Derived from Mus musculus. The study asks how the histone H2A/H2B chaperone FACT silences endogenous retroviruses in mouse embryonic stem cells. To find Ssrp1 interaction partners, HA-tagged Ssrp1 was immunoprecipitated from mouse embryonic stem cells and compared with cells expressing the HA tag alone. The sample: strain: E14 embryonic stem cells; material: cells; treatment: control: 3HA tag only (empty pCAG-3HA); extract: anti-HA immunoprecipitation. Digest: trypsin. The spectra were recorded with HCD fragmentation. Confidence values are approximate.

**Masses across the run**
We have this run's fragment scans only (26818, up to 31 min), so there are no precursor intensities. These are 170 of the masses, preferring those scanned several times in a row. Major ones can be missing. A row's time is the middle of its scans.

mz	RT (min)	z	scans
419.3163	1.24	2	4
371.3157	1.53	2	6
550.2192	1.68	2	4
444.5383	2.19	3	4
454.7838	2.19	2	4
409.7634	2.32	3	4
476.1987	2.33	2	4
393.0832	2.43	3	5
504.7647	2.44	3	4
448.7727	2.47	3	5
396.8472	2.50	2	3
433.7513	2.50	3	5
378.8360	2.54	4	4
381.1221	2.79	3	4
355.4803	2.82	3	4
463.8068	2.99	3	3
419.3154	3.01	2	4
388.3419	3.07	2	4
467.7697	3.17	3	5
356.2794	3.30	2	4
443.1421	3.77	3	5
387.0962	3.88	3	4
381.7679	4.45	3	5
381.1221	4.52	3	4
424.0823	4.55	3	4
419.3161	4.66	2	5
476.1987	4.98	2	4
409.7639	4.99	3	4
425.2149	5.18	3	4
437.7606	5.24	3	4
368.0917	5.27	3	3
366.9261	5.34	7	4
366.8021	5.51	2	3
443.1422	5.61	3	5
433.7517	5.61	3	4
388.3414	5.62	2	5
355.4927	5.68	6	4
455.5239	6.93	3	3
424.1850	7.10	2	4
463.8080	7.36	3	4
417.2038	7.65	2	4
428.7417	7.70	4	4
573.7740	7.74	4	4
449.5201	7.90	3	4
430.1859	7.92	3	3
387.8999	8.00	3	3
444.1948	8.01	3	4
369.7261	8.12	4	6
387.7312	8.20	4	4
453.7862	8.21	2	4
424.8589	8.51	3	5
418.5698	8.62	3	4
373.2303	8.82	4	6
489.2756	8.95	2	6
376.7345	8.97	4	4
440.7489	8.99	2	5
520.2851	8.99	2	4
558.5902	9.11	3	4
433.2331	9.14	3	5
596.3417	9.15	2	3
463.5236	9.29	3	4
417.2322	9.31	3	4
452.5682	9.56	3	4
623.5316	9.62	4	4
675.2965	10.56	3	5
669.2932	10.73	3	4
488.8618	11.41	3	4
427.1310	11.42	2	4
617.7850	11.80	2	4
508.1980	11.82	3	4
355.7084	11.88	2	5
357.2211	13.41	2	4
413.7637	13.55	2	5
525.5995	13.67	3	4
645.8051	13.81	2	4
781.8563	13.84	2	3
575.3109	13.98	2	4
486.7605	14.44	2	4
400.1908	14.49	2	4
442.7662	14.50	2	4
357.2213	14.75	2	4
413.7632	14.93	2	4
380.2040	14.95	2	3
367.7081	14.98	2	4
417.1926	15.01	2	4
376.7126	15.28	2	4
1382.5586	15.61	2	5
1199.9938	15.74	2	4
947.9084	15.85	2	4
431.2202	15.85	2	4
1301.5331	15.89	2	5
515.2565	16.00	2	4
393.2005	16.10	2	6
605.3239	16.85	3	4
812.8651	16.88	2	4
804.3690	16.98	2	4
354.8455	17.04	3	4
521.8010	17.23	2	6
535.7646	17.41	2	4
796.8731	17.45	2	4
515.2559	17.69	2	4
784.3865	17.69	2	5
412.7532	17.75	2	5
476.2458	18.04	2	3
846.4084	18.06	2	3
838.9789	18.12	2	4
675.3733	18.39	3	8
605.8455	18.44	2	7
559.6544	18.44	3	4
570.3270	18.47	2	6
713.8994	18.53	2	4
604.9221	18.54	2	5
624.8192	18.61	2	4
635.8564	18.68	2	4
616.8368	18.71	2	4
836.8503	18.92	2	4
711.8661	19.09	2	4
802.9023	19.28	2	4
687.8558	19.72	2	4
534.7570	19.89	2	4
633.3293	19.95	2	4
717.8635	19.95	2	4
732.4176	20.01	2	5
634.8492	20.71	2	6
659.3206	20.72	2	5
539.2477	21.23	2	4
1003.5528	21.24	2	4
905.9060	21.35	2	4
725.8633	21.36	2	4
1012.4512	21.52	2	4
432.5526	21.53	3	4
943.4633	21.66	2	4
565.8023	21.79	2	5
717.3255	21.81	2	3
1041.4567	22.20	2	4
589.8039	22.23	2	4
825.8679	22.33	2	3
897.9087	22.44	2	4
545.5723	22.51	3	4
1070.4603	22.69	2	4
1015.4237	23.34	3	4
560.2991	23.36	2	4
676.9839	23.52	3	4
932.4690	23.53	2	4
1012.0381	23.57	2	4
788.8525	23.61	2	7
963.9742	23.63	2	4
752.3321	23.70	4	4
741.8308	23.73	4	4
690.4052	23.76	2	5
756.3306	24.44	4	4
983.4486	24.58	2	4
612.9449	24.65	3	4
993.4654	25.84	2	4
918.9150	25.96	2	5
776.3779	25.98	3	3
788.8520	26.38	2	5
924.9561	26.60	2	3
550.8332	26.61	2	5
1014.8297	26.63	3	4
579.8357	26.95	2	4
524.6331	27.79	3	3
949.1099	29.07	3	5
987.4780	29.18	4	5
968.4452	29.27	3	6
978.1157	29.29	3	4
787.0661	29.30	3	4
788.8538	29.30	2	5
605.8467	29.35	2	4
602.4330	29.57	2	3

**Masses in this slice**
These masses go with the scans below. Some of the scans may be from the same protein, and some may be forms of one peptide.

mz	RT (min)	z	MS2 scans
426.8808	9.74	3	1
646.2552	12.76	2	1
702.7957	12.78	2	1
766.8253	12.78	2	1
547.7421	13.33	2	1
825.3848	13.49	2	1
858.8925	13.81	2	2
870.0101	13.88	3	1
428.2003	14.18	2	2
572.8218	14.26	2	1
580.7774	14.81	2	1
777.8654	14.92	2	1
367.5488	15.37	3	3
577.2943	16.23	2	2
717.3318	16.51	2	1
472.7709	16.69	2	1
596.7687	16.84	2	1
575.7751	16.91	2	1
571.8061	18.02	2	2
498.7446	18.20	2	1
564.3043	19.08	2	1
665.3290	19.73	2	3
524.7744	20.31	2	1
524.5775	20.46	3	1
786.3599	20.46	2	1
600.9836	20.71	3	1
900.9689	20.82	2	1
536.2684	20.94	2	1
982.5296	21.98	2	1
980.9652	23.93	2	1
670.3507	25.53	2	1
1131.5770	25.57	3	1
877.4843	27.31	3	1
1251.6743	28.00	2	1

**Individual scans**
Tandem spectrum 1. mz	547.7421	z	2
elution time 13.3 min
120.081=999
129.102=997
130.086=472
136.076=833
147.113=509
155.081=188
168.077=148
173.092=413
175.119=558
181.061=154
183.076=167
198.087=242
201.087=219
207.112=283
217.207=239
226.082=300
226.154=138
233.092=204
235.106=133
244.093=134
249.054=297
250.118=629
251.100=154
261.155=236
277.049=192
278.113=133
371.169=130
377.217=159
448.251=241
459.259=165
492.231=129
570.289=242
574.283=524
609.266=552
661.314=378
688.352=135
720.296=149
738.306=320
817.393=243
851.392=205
Peak assignments:
175.12: y(1)
377.22: y(3)
448.25: y(4)
609.27: y(5)
738.31: y(6)
851.39: y(7)
244.09: b(2)
720.30: y(6)-H2O
226.08: b(2)-H2O
Best hit: QDLEC[+58.0055]ATTR (highly likely)
Protein: HAUS augmin-like complex, subunit 6 (Haus6, Q6NV99)

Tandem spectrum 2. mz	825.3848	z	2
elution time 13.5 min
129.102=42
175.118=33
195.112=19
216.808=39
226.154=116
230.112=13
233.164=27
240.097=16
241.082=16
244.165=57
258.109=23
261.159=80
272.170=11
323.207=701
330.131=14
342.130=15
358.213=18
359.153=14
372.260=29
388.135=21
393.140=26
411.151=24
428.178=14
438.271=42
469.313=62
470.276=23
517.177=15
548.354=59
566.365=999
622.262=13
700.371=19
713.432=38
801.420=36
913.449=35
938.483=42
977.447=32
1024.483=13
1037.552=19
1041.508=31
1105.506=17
Peak assignments:
175.12: y(1)
622.26: y(5)
977.45: y(10)
1105.51: y(11)
258.11: b(2)
359.15: b(3)
913.45: y(10)-CH4SO
1041.51: y(11)-CH4SO
240.10: b(2)-H2O
241.08: b(2)-NH3
342.13: b(3)-NH3
428.18: b(4)-H2O
230.11: a(2)
Best hit: QETSVQGGGALAM[Oxidation]NDR (highly likely)
Protein: Inner nuclear membrane protein Man1 (Lemd3, Q9WU40)

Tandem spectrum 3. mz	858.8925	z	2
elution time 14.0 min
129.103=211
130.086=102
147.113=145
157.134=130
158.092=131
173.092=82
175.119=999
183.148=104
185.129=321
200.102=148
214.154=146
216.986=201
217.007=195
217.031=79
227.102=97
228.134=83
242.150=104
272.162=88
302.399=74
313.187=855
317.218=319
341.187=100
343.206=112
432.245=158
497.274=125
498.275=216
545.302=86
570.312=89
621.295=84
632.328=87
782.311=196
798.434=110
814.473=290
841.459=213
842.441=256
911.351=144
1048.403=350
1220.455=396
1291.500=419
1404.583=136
Peak assignments:
175.12: y(1)
621.30: y(6)
782.31: y(7)
911.35: y(8)
1048.40: y(9)
1220.46: y(11)
1291.50: y(12)
1404.58: y(13)
185.13: b(2)
313.19: b(3)
158.09: y(1)-NH3
157.13: a(2)
200.10: internal AQ
214.15: internal QI-CO
242.15: internal QI
Best hit: LAQIAGDHEC[+58.0055]GSSSQR (highly likely)
Protein: Inner nuclear membrane protein Man1 (Lemd3, Q9WU40)

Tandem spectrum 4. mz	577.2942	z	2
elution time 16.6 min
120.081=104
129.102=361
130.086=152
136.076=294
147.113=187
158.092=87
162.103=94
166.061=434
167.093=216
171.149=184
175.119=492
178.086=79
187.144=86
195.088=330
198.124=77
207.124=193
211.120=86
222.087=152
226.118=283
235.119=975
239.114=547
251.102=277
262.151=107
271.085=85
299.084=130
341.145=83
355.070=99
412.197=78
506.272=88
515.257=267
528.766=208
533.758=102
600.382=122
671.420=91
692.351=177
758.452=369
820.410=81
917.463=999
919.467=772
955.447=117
Peak assignments:
175.12: y(1)
600.38: y(6)
671.42: y(7)
758.45: y(8)
919.47: y(9)
528.77: y(10)²⁺
235.12: b(2)
158.09: y(1)-NH3
207.12: a(2)
Best hit: PHC[+58.0055]SAAGAILR (highly likely)
Protein: Recombining binding protein suppressor of hairless (Rbpj, P31266)

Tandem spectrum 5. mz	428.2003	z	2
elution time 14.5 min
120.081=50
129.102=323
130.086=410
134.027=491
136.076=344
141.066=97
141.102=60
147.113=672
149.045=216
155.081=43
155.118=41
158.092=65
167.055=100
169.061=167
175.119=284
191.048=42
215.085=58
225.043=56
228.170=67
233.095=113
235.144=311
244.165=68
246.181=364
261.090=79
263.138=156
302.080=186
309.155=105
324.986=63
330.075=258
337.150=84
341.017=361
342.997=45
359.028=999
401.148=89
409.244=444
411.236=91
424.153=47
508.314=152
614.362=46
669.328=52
Peak assignments:
147.11: y(1)
246.18: y(2)
409.24: y(3)
508.31: y(4)
669.33: y(5)
129.10: y(1)-H2O
130.09: y(1)-NH3
228.17: y(2)-H2O
169.06: b(2)-H2O
330.08: b(3)-H2O
424.15: internal C[+58.0055]VY
136.08: imm. Y
Best hit: EGC[+58.0055]VYVK (highly likely)
Protein: Inner nuclear membrane protein Man1 (Lemd3, Q9WU40)

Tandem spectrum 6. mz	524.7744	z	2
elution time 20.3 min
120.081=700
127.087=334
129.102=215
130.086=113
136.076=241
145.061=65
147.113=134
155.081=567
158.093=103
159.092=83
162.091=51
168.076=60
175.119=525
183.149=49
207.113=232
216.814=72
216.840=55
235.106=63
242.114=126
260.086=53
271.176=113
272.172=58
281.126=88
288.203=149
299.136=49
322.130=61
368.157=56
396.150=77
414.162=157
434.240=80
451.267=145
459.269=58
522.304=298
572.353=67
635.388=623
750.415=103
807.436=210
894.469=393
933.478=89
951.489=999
Peak assignments:
175.12: y(1)
288.20: y(2)
451.27: y(3)
522.30: y(4)
635.39: y(5)
750.42: y(6)
807.44: y(7)
894.47: y(8)
951.49: y(9)
155.08: b(2)
242.11: b(3)
299.14: b(4)
414.16: b(5)
158.09: y(1)-NH3
271.18: y(2)-NH3
434.24: y(3)-NH3
933.48: y(9)-H2O
281.13: b(4)-H2O
396.15: b(5)-H2O
127.09: a(2)
145.06: internal GS
207.11: internal AY-CO
235.11: internal AY
260.09: internal SGD
136.08: imm. Y
Best hit: PGSGDLAYLR (almost certain)
Protein: Inner nuclear membrane protein Man1 (Lemd3, Q9WU40)

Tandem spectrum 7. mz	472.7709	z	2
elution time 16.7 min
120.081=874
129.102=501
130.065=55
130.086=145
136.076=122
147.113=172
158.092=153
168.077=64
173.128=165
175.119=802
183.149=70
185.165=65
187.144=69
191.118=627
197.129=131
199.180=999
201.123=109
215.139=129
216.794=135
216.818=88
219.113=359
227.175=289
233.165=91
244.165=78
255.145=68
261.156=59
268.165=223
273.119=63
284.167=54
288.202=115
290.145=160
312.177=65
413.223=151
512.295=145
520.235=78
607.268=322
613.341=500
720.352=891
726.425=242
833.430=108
Peak assignments:
175.12: y(1)
312.18: y(2)
413.22: y(3)
512.30: y(4)
613.34: y(5)
726.43: y(6)
219.11: b(2)
158.09: y(1)-NH3
191.12: a(2)
173.13: internal TV-CO
187.14: internal IT-CO
197.13: internal IT-H2O
201.12: internal TV
215.14: internal IT
120.08: imm. F
Best hit: AFITVTHR (highly likely)
Protein: Inner nuclear membrane protein Man1 (Lemd3, Q9WU40)

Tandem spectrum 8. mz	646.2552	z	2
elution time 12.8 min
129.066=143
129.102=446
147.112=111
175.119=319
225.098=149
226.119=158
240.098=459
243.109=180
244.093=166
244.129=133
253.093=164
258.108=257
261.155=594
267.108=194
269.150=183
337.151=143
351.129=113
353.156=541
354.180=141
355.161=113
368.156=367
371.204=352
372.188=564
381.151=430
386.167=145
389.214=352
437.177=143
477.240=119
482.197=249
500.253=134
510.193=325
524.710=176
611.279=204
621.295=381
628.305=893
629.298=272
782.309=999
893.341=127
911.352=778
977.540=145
Compared with scan 3, the neutral mass is about 425.27 Da lighter. Shared peaks include scan 3's y(1), y(6), y(7) and y(8).
Peak assignments:
175.12: y(1)
477.24: y(4)
621.30: y(6)
782.31: y(7)
911.35: y(8)
524.71: y(9)²⁺
129.07: b(2)
244.09: b(3)
381.15: b(4)
510.19: b(5)
893.34: y(8)-H2O
353.16: a(4)
482.20: a(5)
Best hit: AGDHEC[+58.0055]GSSSQR (highly likely)
Protein: Inner nuclear membrane protein Man1 (Lemd3, Q9WU40)

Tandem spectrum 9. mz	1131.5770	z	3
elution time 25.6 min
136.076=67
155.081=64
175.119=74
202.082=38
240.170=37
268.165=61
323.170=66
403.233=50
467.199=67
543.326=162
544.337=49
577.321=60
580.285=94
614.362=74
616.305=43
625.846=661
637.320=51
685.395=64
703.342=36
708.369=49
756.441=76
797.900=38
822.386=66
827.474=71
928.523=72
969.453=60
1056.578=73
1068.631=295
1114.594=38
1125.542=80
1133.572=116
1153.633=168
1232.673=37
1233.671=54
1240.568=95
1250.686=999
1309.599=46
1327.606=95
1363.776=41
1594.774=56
Peak assignments:
175.12: y(1)
543.33: y(5)
614.36: y(6)
685.40: y(7)
756.44: y(8)
827.47: y(9)
928.52: y(10)
1056.58: y(12)
1153.63: y(13)
577.32: y(13)²⁺
1250.69: y(14)
625.85: y(14)²⁺
1363.78: y(15)
467.20: b(4)
580.29: b(5)
822.39: b(9)
969.45: b(10)
1125.54: b(12)
1240.57: b(13)
1327.61: b(14)
1594.77: b(17)
1232.67: y(14)-H2O
1233.67: y(14)-NH3
1309.60: b(14)-H2O
155.08: internal PG
202.08: internal NS
268.17: internal PGL
323.17: internal PPGA
616.31: internal PGLYAN
136.08: imm. Y
Best hit: TNNHIGGGAFGVDSPGLYANSLPPGATAAAAPGTLR (almost certain)
Protein: Inner nuclear membrane protein Man1 (Lemd3, Q9WU40)

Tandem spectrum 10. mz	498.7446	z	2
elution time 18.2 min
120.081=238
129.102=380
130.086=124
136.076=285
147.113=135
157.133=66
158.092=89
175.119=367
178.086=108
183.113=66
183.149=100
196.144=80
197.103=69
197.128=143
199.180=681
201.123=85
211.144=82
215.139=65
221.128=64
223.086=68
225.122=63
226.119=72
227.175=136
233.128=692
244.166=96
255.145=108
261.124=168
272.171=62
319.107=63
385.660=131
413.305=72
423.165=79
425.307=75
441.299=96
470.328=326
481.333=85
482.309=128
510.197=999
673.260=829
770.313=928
Peak assignments:
175.12: y(1)
423.17: y(3)
510.20: y(4)
673.26: y(5)
770.31: y(6)
385.66: y(6)²⁺
227.18: b(2)
158.09: y(1)-NH3
319.11: y(2)-NH3
199.18: a(2)
183.15: internal LP-CO
211.14: internal LP
233.13: internal PY-CO
261.12: internal PY
136.08: imm. Y
Best hit: LLPYSSC[+58.0055]R (highly likely)
Protein: Inner nuclear membrane protein Man1 (Lemd3, Q9WU40)

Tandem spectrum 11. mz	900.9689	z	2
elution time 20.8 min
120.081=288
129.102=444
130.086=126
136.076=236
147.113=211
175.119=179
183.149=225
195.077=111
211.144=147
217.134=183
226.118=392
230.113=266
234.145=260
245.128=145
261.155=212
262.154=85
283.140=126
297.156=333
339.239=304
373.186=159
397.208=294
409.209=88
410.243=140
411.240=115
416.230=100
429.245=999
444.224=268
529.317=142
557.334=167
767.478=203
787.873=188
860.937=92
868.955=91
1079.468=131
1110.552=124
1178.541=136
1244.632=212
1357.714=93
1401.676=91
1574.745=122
Peak assignments:
147.11: y(1)
261.16: y(2)
429.25: y(4)
767.48: y(7)
1244.63: y(11)
1357.71: y(12)
245.13: b(2)
373.19: b(3)
444.22: b(4)
129.10: y(1)-H2O
130.09: y(1)-NH3
217.13: a(2)
416.23: a(4)
283.14: internal PAN
297.16: internal PQA
339.24: internal PLK
120.08: imm. F
Best hit: FPQALTC[+58.0055]NTPLKPANK (highly likely)
Protein: Inner nuclear membrane protein Man1 (Lemd3, Q9WU40)

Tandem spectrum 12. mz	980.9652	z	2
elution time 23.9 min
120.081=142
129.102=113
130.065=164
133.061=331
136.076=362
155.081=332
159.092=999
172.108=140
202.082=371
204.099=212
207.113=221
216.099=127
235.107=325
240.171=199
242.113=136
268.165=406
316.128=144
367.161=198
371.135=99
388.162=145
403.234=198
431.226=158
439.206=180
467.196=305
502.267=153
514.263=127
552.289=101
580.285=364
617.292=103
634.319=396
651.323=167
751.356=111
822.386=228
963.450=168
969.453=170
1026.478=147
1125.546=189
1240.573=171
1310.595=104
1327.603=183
Against scan 9, the neutral mass is about 1431.79 Da lighter. Shared peaks include scan 9's b(4), b(5), b(9), b(10), b(12), b(13) and b(14).
Peak assignments:
133.06: y(1)
204.10: y(2)
367.16: y(3)
634.32: y(6)
216.10: b(2)
467.20: b(4)
580.29: b(5)
751.36: b(8)
822.39: b(9)
969.45: b(10)
1026.48: b(11)
1125.55: b(12)
1240.57: b(13)
1327.60: b(14)
617.29: y(6)-NH3
439.21: a(4)
552.29: a(5)
155.08: internal PG
207.11: internal YA-CO
235.11: internal YA
242.11: internal SPG
268.17: internal PGL
502.27: internal PGLYA
120.08: imm. F
136.08: imm. Y
Best hit: TNNHIGGGAFGVDSPGLYAN (almost certain)
Protein: Inner nuclear membrane protein Man1 (Lemd3, Q9WU40)

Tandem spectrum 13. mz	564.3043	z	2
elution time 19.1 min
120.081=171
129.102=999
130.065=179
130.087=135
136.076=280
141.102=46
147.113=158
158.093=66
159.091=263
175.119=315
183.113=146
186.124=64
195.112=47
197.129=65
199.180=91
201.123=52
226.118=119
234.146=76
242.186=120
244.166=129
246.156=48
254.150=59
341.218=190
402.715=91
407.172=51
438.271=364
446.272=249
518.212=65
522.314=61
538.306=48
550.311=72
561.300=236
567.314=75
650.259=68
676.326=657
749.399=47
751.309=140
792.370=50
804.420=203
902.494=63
Peak assignments:
175.12: y(1)
246.16: y(2)
446.27: y(4)
561.30: y(5)
676.33: y(6)
804.42: y(7)
402.72: y(7)²⁺
567.31: b(5)
158.09: y(1)-NH3
183.11: a(2)
Best hit: [Gln->pyro-Glu]-QVLKDDSLAR (highly likely)
Protein: Inner nuclear membrane protein Man1 (Lemd3, Q9WU40)

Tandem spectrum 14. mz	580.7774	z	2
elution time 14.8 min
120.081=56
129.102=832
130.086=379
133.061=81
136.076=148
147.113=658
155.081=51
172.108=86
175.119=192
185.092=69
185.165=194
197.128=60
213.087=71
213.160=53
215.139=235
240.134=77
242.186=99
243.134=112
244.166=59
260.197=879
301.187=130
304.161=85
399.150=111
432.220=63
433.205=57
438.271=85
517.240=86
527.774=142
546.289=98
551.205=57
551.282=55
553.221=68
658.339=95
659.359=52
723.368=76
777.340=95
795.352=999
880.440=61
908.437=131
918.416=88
Peak assignments:
175.12: y(1)
304.16: y(2)
432.22: y(3)
918.42: y(7)
243.13: b(2)
215.14: a(2)
Best hit: LEEELDQER (more likely than not) or IEEELGDEAR (less likely)
Another sequence also explains some of the peaks.
Protein: Rho GTPase-activating protein 22 (Arhgap22, Q8BL80), if the peptide is right

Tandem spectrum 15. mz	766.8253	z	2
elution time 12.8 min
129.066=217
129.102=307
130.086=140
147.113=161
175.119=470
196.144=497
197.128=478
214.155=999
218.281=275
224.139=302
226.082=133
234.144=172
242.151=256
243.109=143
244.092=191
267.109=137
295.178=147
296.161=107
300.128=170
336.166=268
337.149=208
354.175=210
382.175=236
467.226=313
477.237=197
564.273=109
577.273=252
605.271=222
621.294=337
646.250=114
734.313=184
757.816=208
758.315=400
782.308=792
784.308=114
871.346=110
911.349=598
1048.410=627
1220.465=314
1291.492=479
Compared with scan 3, this peptide measures about 184.13 Da lighter. The peaks in common include that scan's y(1), y(6), y(7), y(8), y(9), y(11) and y(12).
Peak assignments:
175.12: y(1)
477.24: y(4)
564.27: y(5)
621.29: y(6)
782.31: y(7)
911.35: y(8)
1048.41: y(9)
1220.47: y(11)
1291.49: y(12)
646.25: y(12)²⁺
242.15: b(2)
224.14: b(2)-H2O
295.18: b(3)-H2O
296.16: b(3)-NH3
467.23: b(5)-H2O
605.27: b(6)-NH3
734.31: b(7)-NH3
214.16: a(2)
757.82: parent-H2O²⁺
758.32: parent-NH3²⁺
129.07: internal AG
244.09: internal AGD
267.11: internal HE
Best hit: QIAGDHEC[+58.0055]GSSSQR (highly likely)
Protein: Inner nuclear membrane protein Man1 (Lemd3, Q9WU40)

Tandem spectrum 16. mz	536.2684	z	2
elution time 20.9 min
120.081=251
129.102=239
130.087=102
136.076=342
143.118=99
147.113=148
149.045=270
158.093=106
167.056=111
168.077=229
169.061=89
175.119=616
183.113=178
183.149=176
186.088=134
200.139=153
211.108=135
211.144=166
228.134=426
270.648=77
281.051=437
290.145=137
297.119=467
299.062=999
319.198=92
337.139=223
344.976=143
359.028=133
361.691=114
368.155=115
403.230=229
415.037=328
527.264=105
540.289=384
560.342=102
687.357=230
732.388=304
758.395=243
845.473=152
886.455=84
Peak assignments:
175.12: y(1)
290.15: y(2)
403.23: y(3)
540.29: y(4)
270.65: y(4)²⁺
687.36: y(5)
758.40: y(6)
886.46: y(7)
186.09: b(2)
168.08: b(2)-H2O
169.06: b(2)-NH3
297.12: b(3)-NH3
368.16: b(4)-NH3
158.09: a(2)
527.26: parent-H2O²⁺
120.08: imm. F
Best hit: QGQAFHLDR (almost certain)
Protein: Inner nuclear membrane protein Man1 (Lemd3, Q9WU40)

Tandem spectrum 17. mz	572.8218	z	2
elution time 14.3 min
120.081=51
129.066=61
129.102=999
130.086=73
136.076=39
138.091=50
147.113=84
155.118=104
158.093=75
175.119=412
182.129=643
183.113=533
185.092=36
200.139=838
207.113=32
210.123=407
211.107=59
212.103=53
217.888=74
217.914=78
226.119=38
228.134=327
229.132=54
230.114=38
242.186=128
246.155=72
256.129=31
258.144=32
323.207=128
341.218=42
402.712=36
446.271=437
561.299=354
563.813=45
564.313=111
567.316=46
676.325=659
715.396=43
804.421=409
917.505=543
Relative to scan 13, this peptide measures about 17.04 Da heavier. The peaks in common include that scan's y(1), y(2), y(4), y(5), y(6), y(7) and y(7)²⁺.
Peak assignments:
175.12: y(1)
246.16: y(2)
446.27: y(4)
561.30: y(5)
676.33: y(6)
804.42: y(7)
402.71: y(7)²⁺
917.51: y(8)
228.13: b(2)
341.22: b(3)
158.09: y(1)-NH3
229.13: y(2)-NH3
210.12: b(2)-H2O
211.11: b(2)-NH3
323.21: b(3)-H2O
567.32: b(5)-NH3
200.14: a(2)
563.81: parent-H2O²⁺
242.19: internal LK
Best hit: QVLKDDSLAR (almost certain)
Protein: Inner nuclear membrane protein Man1 (Lemd3, Q9WU40)

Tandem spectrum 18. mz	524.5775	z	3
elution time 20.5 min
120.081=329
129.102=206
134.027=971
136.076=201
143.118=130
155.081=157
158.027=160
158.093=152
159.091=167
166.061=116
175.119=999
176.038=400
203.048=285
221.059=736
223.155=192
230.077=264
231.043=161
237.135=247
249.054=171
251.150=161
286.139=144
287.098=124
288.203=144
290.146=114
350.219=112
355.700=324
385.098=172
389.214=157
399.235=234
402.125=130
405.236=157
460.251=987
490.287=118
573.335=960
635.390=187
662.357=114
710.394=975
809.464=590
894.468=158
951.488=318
Peak assignments:
175.12: y(1)
290.15: y(2)
389.21: y(3)
460.25: y(4)
573.34: y(5)
710.39: y(6)
355.70: y(6)²⁺
809.46: y(7)
405.24: y(7)²⁺
490.29: y(9)²⁺
249.05: b(2)
158.09: y(1)-NH3
231.04: b(2)-H2O
134.03: a(1)
221.06: a(2)
223.16: internal HI-CO
230.08: internal DN
237.14: internal VH
251.15: internal HI
286.14: internal DGI
287.10: internal NDG
350.22: internal IVH
402.13: internal DNDG
Best hit: C[+58.0055]SDNDGIVHIAVDR (highly likely)
Protein: Inner nuclear membrane protein Man1 (Lemd3, Q9WU40)

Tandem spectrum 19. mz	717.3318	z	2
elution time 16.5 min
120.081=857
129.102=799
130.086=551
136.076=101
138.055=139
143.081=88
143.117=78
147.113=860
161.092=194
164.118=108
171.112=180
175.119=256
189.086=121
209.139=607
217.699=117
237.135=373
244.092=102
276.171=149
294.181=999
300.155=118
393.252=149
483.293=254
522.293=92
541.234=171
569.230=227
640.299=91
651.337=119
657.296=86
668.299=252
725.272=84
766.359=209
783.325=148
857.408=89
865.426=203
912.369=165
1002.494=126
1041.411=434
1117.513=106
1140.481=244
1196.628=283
Peak assignments:
147.11: y(1)
294.18: y(2)
393.25: y(3)
522.29: y(4)
651.34: y(5)
766.36: y(6)
865.43: y(7)
1002.49: y(8)
1117.51: y(9)
189.09: b(2)
569.23: b(5)
668.30: b(6)
783.33: b(7)
912.37: b(8)
1041.41: b(9)
1140.48: b(10)
129.10: y(1)-H2O
130.09: y(1)-NH3
276.17: y(2)-H2O
161.09: a(2)
541.23: a(5)
209.14: internal HV-CO
237.14: internal HV
244.09: internal QD
120.08: imm. F
Best hit: TSQDHVDEEVFK (almost certain)
Protein: Serine/threonine-protein kinase RIO1 (Riok1, Q922Q2)

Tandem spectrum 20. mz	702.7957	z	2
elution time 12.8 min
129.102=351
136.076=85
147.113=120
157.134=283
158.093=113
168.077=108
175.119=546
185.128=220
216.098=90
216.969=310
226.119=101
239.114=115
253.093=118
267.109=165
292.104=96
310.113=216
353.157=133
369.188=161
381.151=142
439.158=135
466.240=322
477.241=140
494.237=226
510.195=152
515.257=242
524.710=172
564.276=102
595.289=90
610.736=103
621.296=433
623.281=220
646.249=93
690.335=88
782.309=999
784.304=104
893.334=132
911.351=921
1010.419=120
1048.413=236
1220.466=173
Against scan 8, the neutral mass is about 113.08 Da heavier. The peaks in common include that scan's y(1), y(4), y(6), y(7), y(8) and y(9)²⁺. Moved by the same mass: that scan's b(4) to 494.24 (b(5) here), b(5) to 623.28 (b(6) here).
Peak assignments:
175.12: y(1)
477.24: y(4)
564.28: y(5)
621.30: y(6)
782.31: y(7)
911.35: y(8)
1048.41: y(9)
524.71: y(9)²⁺
1220.47: y(11)
610.74: y(11)²⁺
646.25: y(12)²⁺
185.13: b(2)
494.24: b(5)
623.28: b(6)
784.30: b(7)
158.09: y(1)-NH3
893.33: y(8)-H2O
157.13: a(2)
466.24: a(5)
216.10: internal SQ
239.11: internal HE-CO
253.09: internal DH
267.11: internal HE
310.11: internal GDH
381.15: internal AGDH
439.16: internal GDHE
Best hit: IAGDHEC[+58.0055]GSSSQR (highly likely)
Protein: Inner nuclear membrane protein Man1 (Lemd3, Q9WU40)

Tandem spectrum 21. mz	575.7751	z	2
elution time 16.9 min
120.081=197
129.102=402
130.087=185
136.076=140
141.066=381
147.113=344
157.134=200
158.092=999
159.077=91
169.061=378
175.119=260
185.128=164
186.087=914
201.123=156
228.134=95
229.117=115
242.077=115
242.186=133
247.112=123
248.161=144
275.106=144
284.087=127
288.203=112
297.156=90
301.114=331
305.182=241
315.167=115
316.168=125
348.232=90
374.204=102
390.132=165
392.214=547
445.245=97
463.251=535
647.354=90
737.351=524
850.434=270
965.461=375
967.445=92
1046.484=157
Peak assignments:
147.11: y(1)
248.16: y(2)
305.18: y(3)
392.21: y(4)
463.25: y(5)
737.35: y(7)
850.43: y(8)
965.46: y(9)
186.09: b(2)
301.11: b(3)
129.10: y(1)-H2O
130.09: y(1)-NH3
374.20: y(4)-H2O
445.25: y(5)-H2O
169.06: b(2)-NH3
284.09: b(3)-NH3
158.09: a(2)
141.07: internal AS-H2O
157.13: internal IA-CO
159.08: internal AS
185.13: internal IA
201.12: internal DL-CO
229.12: internal DL
247.11: internal LC[+58.0055]-CO
275.11: internal LC[+58.0055]
390.13: internal DLC[+58.0055]
Best hit: NADLC[+58.0055]IASGTK (highly likely)
Protein: Recombining binding protein suppressor of hairless (Rbpj, P31266)

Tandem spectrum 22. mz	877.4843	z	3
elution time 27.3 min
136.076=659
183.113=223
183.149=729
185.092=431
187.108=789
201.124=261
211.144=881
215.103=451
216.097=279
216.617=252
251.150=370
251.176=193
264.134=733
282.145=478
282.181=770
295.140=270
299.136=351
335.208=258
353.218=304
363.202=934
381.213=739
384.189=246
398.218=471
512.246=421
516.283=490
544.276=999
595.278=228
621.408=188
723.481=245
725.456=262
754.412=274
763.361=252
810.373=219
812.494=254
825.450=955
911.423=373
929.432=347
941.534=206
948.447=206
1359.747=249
Peak assignments:
725.46: y(7)
812.49: y(8)
941.53: y(9)
723.48: b(7)
Best hit: KLAPLLSPPSPDGDSTLESPTGPLLK (about even)
Protein: Inner nuclear membrane protein Man1 (Lemd3, Q9WU40), if the peptide is right

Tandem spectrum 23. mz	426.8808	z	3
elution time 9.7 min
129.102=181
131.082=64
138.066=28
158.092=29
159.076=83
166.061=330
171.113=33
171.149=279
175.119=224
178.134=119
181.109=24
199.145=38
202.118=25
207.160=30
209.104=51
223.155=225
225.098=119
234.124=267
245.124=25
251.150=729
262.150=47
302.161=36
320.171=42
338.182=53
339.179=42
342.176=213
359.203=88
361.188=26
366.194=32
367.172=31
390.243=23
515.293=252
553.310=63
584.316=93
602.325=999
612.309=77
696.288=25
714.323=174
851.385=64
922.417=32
Peak assignments:
175.12: y(1)
262.15: y(2)
390.24: y(3)
553.31: y(4)
714.32: y(5)
851.39: y(6)
922.42: y(7)
199.15: b(2)
158.09: y(1)-NH3
245.12: y(2)-NH3
171.15: a(2)
Best hit: VVSAAHC[+58.0055]YKSR (highly likely)
Protein: Trypsin (P00761, Sus scrofa), a common contaminant

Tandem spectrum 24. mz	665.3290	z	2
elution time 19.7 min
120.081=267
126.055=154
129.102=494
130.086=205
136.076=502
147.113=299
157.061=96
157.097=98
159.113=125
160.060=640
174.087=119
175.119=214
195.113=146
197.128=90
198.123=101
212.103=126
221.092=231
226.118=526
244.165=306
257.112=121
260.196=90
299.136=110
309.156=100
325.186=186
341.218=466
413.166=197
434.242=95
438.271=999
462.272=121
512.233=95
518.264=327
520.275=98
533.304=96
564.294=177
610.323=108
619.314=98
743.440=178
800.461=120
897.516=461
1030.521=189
Peak assignments:
147.11: y(1)
260.20: y(2)
518.26: y(4)
619.31: y(5)
1030.52: y(9)
564.29: y(10)²⁺
299.14: b(3)
129.10: y(1)-H2O
130.09: y(1)-NH3
174.09: a(2)
Best hit: NSPPNSLTPC[+58.0055]LK picked at isotope +1 (highly likely)
Protein: Inner nuclear membrane protein Man1 (Lemd3, Q9WU40)

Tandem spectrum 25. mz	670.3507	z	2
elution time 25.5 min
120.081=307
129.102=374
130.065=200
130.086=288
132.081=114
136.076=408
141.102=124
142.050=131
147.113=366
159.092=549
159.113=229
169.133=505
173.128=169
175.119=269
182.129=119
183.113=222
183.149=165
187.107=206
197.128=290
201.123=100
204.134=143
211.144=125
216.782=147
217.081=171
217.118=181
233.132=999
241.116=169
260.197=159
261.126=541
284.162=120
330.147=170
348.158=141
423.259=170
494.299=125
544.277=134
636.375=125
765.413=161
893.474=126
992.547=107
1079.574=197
Peak assignments:
147.11: y(1)
260.20: y(2)
423.26: y(3)
494.30: y(4)
636.38: y(6)
765.41: y(7)
893.47: y(8)
992.55: y(9)
1079.57: y(10)
261.13: b(2)
348.16: b(3)
129.10: y(1)-H2O
130.09: y(1)-NH3
197.13: b(2)-CH4SO
284.16: b(3)-CH4SO
330.15: b(3)-H2O
233.13: a(2)
159.11: internal SV-CO
173.13: internal LS-CO
183.11: internal LS-H2O
187.11: internal SV
201.12: internal LS
136.08: imm. Y
Best hit: M[Oxidation]LSVQEAAAYLK (almost certain)
Protein: Inner nuclear membrane protein Man1 (Lemd3, Q9WU40)

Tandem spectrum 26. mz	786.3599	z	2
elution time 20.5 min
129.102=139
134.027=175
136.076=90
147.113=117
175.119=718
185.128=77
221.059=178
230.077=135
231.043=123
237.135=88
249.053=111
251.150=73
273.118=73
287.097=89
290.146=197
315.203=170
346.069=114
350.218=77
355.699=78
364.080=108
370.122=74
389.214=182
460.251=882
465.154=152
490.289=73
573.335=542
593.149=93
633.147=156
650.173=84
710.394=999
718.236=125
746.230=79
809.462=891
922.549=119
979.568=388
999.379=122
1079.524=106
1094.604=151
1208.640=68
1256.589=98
The same neutral mass as scan 18, in a different charge state and at about the same time. The peaks in common include scan 18's y(1), y(2), y(3), y(4), y(5), y(6), y(7) and y(9)²⁺.
Peak assignments:
175.12: y(1)
290.15: y(2)
389.21: y(3)
460.25: y(4)
573.34: y(5)
710.39: y(6)
809.46: y(7)
922.55: y(8)
979.57: y(9)
490.29: y(9)²⁺
1094.60: y(10)
1208.64: y(11)
249.05: b(2)
364.08: b(3)
593.15: b(5)
650.17: b(6)
999.38: b(9)
273.12: y(2)-NH3
231.04: b(2)-H2O
346.07: b(3)-H2O
633.15: b(6)-NH3
746.23: b(7)-NH3
134.03: a(1)
221.06: a(2)
185.13: internal IA
230.08: internal DN
237.14: internal VH
251.15: internal HI
287.10: internal NDG
350.22: internal IVH
Best hit: C[+58.0055]SDNDGIVHIAVDR (highly likely)
Protein: Inner nuclear membrane protein Man1 (Lemd3, Q9WU40)

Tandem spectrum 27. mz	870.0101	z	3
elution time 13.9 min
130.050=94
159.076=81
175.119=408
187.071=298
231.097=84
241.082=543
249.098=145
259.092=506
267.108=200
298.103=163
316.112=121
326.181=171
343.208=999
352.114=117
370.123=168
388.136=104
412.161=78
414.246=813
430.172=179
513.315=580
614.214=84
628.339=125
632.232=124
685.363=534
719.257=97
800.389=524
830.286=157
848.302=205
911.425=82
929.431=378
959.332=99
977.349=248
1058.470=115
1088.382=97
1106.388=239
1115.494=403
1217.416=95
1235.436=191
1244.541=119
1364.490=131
Peak assignments:
175.12: y(1)
343.21: y(3)
414.25: y(4)
513.32: y(5)
628.34: y(6)
685.36: y(7)
800.39: y(8)
929.43: y(9)
1058.47: y(10)
1115.49: y(11)
1244.54: y(12)
267.11: b(2)
430.17: b(3)
632.23: b(5)
719.26: b(6)
848.30: b(7)
977.35: b(8)
1106.39: b(9)
1235.44: b(10)
326.18: y(3)-NH3
911.43: y(9)-H2O
249.10: b(2)-H2O
412.16: b(3)-H2O
614.21: b(5)-H2O
830.29: b(7)-H2O
959.33: b(8)-H2O
1088.38: b(9)-H2O
1217.42: b(10)-H2O
159.08: internal EG-CO
187.07: internal EG
231.10: internal EE-CO
241.08: internal EE-H2O
259.09: internal EE
298.10: internal EEG-H2O
316.11: internal EEG
370.12: internal EEE-H2O
388.14: internal EEE
Best hit: EHYSDSEEEEEEGEEDGDVAPAR (almost certain)
Protein: Inner nuclear membrane protein Man1 (Lemd3, Q9WU40)

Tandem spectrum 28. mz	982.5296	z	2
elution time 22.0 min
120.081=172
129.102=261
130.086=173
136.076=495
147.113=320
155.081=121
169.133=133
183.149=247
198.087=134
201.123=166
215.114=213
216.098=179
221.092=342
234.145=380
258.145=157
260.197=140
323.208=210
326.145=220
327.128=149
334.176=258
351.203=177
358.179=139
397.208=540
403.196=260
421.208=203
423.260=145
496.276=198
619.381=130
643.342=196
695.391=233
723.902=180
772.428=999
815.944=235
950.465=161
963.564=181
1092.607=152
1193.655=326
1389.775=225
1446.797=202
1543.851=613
Peak assignments:
147.11: y(1)
260.20: y(2)
423.26: y(3)
619.38: y(5)
963.56: y(8)
1092.61: y(9)
1193.66: y(10)
1389.78: y(12)
695.39: y(12)²⁺
1446.80: y(13)
723.90: y(13)²⁺
1543.85: y(14)
772.43: y(14)²⁺
815.94: y(15)²⁺
221.09: b(2)
334.18: b(3)
421.21: b(4)
129.10: y(1)-H2O
130.09: y(1)-NH3
403.20: b(4)-H2O
155.08: internal PG
201.12: internal LS
258.15: internal GLS
351.20: internal PGPV
136.08: imm. Y
Best hit: YGLSPGPVTESTRPVYLK (almost certain)
Protein: Inner nuclear membrane protein Man1 (Lemd3, Q9WU40)

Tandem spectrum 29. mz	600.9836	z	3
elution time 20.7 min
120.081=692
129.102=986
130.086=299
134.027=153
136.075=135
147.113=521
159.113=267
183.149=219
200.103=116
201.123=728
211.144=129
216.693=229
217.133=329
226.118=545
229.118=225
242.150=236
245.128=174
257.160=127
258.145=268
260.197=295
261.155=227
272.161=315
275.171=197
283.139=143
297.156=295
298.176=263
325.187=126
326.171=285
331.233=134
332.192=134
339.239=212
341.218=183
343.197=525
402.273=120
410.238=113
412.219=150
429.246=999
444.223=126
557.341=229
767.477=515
The same neutral mass as scan 11, in a different charge state and at about the same time. Shared peaks include that scan's b(2), b(4), y(1), y(2), y(4) and y(7).
Peak assignments:
147.11: y(1)
261.16: y(2)
332.19: y(3)
429.25: y(4)
557.34: y(5)
767.48: y(7)
245.13: b(2)
444.22: b(4)
129.10: y(1)-H2O
130.09: y(1)-NH3
412.22: y(4)-NH3
217.13: a(2)
283.14: internal PAN
297.16: internal PQA
339.24: internal PLK
410.24: internal PQAL
120.08: imm. F
Best hit: FPQALTC[+58.0055]NTPLKPANK (highly likely)
Protein: Inner nuclear membrane protein Man1 (Lemd3, Q9WU40)

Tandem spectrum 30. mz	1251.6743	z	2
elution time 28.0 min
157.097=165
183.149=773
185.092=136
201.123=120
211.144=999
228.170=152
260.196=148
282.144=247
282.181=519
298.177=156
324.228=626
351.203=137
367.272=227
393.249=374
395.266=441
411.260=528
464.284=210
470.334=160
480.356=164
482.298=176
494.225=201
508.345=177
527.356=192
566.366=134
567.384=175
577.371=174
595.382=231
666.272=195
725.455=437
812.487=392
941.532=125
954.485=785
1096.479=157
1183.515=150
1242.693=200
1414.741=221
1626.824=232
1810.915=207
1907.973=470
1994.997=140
Peak assignments:
260.20: y(2)
470.33: y(4)
527.36: y(5)
725.46: y(7)
812.49: y(8)
941.53: y(9)
1242.69: y(12)
1414.74: y(14)
1626.82: y(16)
1810.92: y(18)
1907.97: y(19)
954.49: y(19)²⁺
1995.00: y(20)
282.18: b(3)
395.27: b(4)
508.35: b(5)
595.38: b(6)
577.37: b(6)-H2O
367.27: a(4)
480.36: a(5)
567.38: a(6)
157.10: internal SP-CO
183.15: internal PL-CO
185.09: internal SP
201.12: internal LS
211.14: internal PL
282.14: internal SPP
298.18: internal LSP
324.23: internal PLL
411.26: internal PLLS
494.23: internal PPSPD
Best hit: LAPLLSPPSPDGDSTLESPTGPLLK (almost certain)
Protein: Inner nuclear membrane protein Man1 (Lemd3, Q9WU40)

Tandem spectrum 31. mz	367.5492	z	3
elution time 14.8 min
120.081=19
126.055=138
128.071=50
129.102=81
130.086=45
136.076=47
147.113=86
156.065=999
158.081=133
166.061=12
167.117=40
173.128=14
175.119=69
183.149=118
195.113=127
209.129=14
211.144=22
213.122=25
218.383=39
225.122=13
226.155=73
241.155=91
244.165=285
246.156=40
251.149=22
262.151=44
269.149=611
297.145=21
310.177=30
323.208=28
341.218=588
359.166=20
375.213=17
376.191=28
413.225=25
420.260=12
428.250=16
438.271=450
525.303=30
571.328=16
Compared with scan 7, the neutral mass is about 156.10 Da heavier. Recurring here: scan 7's y(1) and y(3). Shifted by that mass: that scan's b(2) to 375.21 (b(3) here).
Peak assignments:
175.12: y(1)
413.23: y(3)
375.21: b(3)
428.25: y(7)-H2O²⁺
571.33: b(5)-H2O
120.08: imm. F
Best hit: RAFITVTHR (highly likely)
Protein: Inner nuclear membrane protein Man1 (Lemd3, Q9WU40)

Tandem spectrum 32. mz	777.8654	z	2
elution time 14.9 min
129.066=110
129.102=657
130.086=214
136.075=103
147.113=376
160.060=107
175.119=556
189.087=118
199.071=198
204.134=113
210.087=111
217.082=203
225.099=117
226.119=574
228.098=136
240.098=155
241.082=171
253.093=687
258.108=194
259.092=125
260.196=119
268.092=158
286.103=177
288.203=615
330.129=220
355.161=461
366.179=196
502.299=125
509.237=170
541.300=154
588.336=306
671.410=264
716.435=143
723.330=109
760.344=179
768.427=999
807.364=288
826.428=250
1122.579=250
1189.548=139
Peak assignments:
147.11: y(1)
204.13: y(2)
723.33: y(7)
1189.55: y(11)
253.09: b(2)
366.18: b(3)
129.10: y(1)-H2O
130.09: y(1)-NH3
225.10: a(2)
Best hit: DHISEIHGC[+58.0055]ISTGK (highly likely)
Protein: Serine/threonine-protein kinase RIO1 (Riok1, Q922Q2)

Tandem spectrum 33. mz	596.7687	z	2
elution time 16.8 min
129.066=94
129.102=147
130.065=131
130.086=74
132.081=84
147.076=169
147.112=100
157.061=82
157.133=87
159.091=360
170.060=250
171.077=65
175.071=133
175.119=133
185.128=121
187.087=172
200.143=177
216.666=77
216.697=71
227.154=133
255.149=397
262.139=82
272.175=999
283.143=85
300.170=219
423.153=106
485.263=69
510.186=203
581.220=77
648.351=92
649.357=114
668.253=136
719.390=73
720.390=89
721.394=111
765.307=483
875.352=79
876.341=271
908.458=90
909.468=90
Peak assignments:
147.11: y(1)
262.14: y(2)
423.15: y(3)
510.19: y(4)
581.22: y(5)
668.25: y(6)
765.31: y(7)
300.17: b(2)
129.10: y(1)-H2O
130.09: y(1)-NH3
875.35: y(8)-H2O
876.34: y(8)-NH3
272.18: a(2)
159.09: imm. W
Best hit: WIQPSASC[+58.0055]DK (highly likely)
Protein: Inner nuclear membrane protein Man1 (Lemd3, Q9WU40)

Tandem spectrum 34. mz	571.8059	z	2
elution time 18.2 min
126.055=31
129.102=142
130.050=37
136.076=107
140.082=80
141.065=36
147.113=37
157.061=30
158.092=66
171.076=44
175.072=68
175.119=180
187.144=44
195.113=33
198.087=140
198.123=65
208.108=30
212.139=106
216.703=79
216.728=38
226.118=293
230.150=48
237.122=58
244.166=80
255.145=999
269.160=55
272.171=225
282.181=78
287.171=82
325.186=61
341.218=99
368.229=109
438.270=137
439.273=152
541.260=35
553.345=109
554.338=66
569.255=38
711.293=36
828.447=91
Peak assignments:
147.11: y(1)
828.45: y(8)
541.26: b(6)
129.10: y(1)-H2O
141.07: b(2)-H2O
198.09: b(3)-H2O
Best hit: GTGVPEDGGLIK (highly likely)
Protein: Inner nuclear membrane protein Man1 (Lemd3, Q9WU40)

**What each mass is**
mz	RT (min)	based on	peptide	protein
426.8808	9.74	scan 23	VVSAAHC[+58.0055]YKSR	Trypsin (P00761) of Sus scrofa, a contaminant
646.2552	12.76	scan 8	AGDHEC[+58.0055]GSSSQR	Lemd3
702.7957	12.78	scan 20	IAGDHEC[+58.0055]GSSSQR	Lemd3
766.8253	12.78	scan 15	QIAGDHEC[+58.0055]GSSSQR	Lemd3
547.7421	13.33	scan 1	QDLEC[+58.0055]ATTR	Haus6
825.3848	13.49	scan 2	QETSVQGGGALAM[Oxidation]NDR	Lemd3
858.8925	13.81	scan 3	LAQIAGDHEC[+58.0055]GSSSQR	Lemd3
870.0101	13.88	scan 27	EHYSDSEEEEEEGEEDGDVAPAR	Lemd3
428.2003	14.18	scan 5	EGC[+58.0055]VYVK	Lemd3
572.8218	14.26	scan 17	QVLKDDSLAR	Lemd3
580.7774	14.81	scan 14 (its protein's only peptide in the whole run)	LEEELDQER (uncertain)	Arhgap22, if the peptide is right (rests on one peptide)
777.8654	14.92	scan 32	DHISEIHGC[+58.0055]ISTGK	Riok1
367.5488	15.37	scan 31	RAFITVTHR	Lemd3
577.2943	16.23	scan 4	PHC[+58.0055]SAAGAILR	Rbpj
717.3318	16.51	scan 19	TSQDHVDEEVFK	Riok1
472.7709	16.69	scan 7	AFITVTHR	Lemd3
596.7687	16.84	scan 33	WIQPSASC[+58.0055]DK	Lemd3
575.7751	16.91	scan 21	NADLC[+58.0055]IASGTK	Rbpj
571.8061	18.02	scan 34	GTGVPEDGGLIK	Lemd3
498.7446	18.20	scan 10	LLPYSSC[+58.0055]R	Lemd3
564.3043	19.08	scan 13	[Gln->pyro-Glu]-QVLKDDSLAR	Lemd3
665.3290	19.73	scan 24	NSPPNSLTPC[+58.0055]LK picked at isotope +1	Lemd3
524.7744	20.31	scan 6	PGSGDLAYLR	Lemd3
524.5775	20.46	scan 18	C[+58.0055]SDNDGIVHIAVDR	Lemd3
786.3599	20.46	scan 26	C[+58.0055]SDNDGIVHIAVDR	Lemd3
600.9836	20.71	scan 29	FPQALTC[+58.0055]NTPLKPANK	Lemd3
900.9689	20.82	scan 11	FPQALTC[+58.0055]NTPLKPANK	Lemd3
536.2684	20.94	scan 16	QGQAFHLDR	Lemd3
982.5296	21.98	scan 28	YGLSPGPVTESTRPVYLK	Lemd3
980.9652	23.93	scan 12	TNNHIGGGAFGVDSPGLYAN	Lemd3
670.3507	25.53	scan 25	M[Oxidation]LSVQEAAAYLK	Lemd3
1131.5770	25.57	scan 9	TNNHIGGGAFGVDSPGLYANSLPPGATAAAAPGTLR	Lemd3
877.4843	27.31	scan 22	KLAPLLSPPSPDGDSTLESPTGPLLK (uncertain)	Lemd3, if the peptide is right
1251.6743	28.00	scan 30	LAPLLSPPSPDGDSTLESPTGPLLK	Lemd3

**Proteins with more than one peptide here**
- Scans 2, 3, 5, 6, 7, 8, 9, 10, 11, 12, 13, 15, 16, 17, 18, 20, 24, 25, 26, 27, 28, 29, 30, 31, 33 and 34: 23 peptides of Inner nuclear membrane protein Man1 (Lemd3, Q9WU40). These scans cover residues 25-42, 88-97, 250-290, 313-328, 374-434, 508-519, 548-575, 636-644, 757-766, 776-784, 786-797, 824-837, 841-847 and 885-900 of its 921 residues. Scan 22 may belong here too.
- Scans 4 and 21: 2 peptides of Recombining binding protein suppressor of hairless (Rbpj, P31266). These scans cover residues 202-212 and 478-488 of its 526 residues.
- Scans 19 and 32: 2 peptides of Serine/threonine-protein kinase RIO1 (Riok1, Q922Q2). These scans cover residues 176-189 and 414-425 of its 567 residues.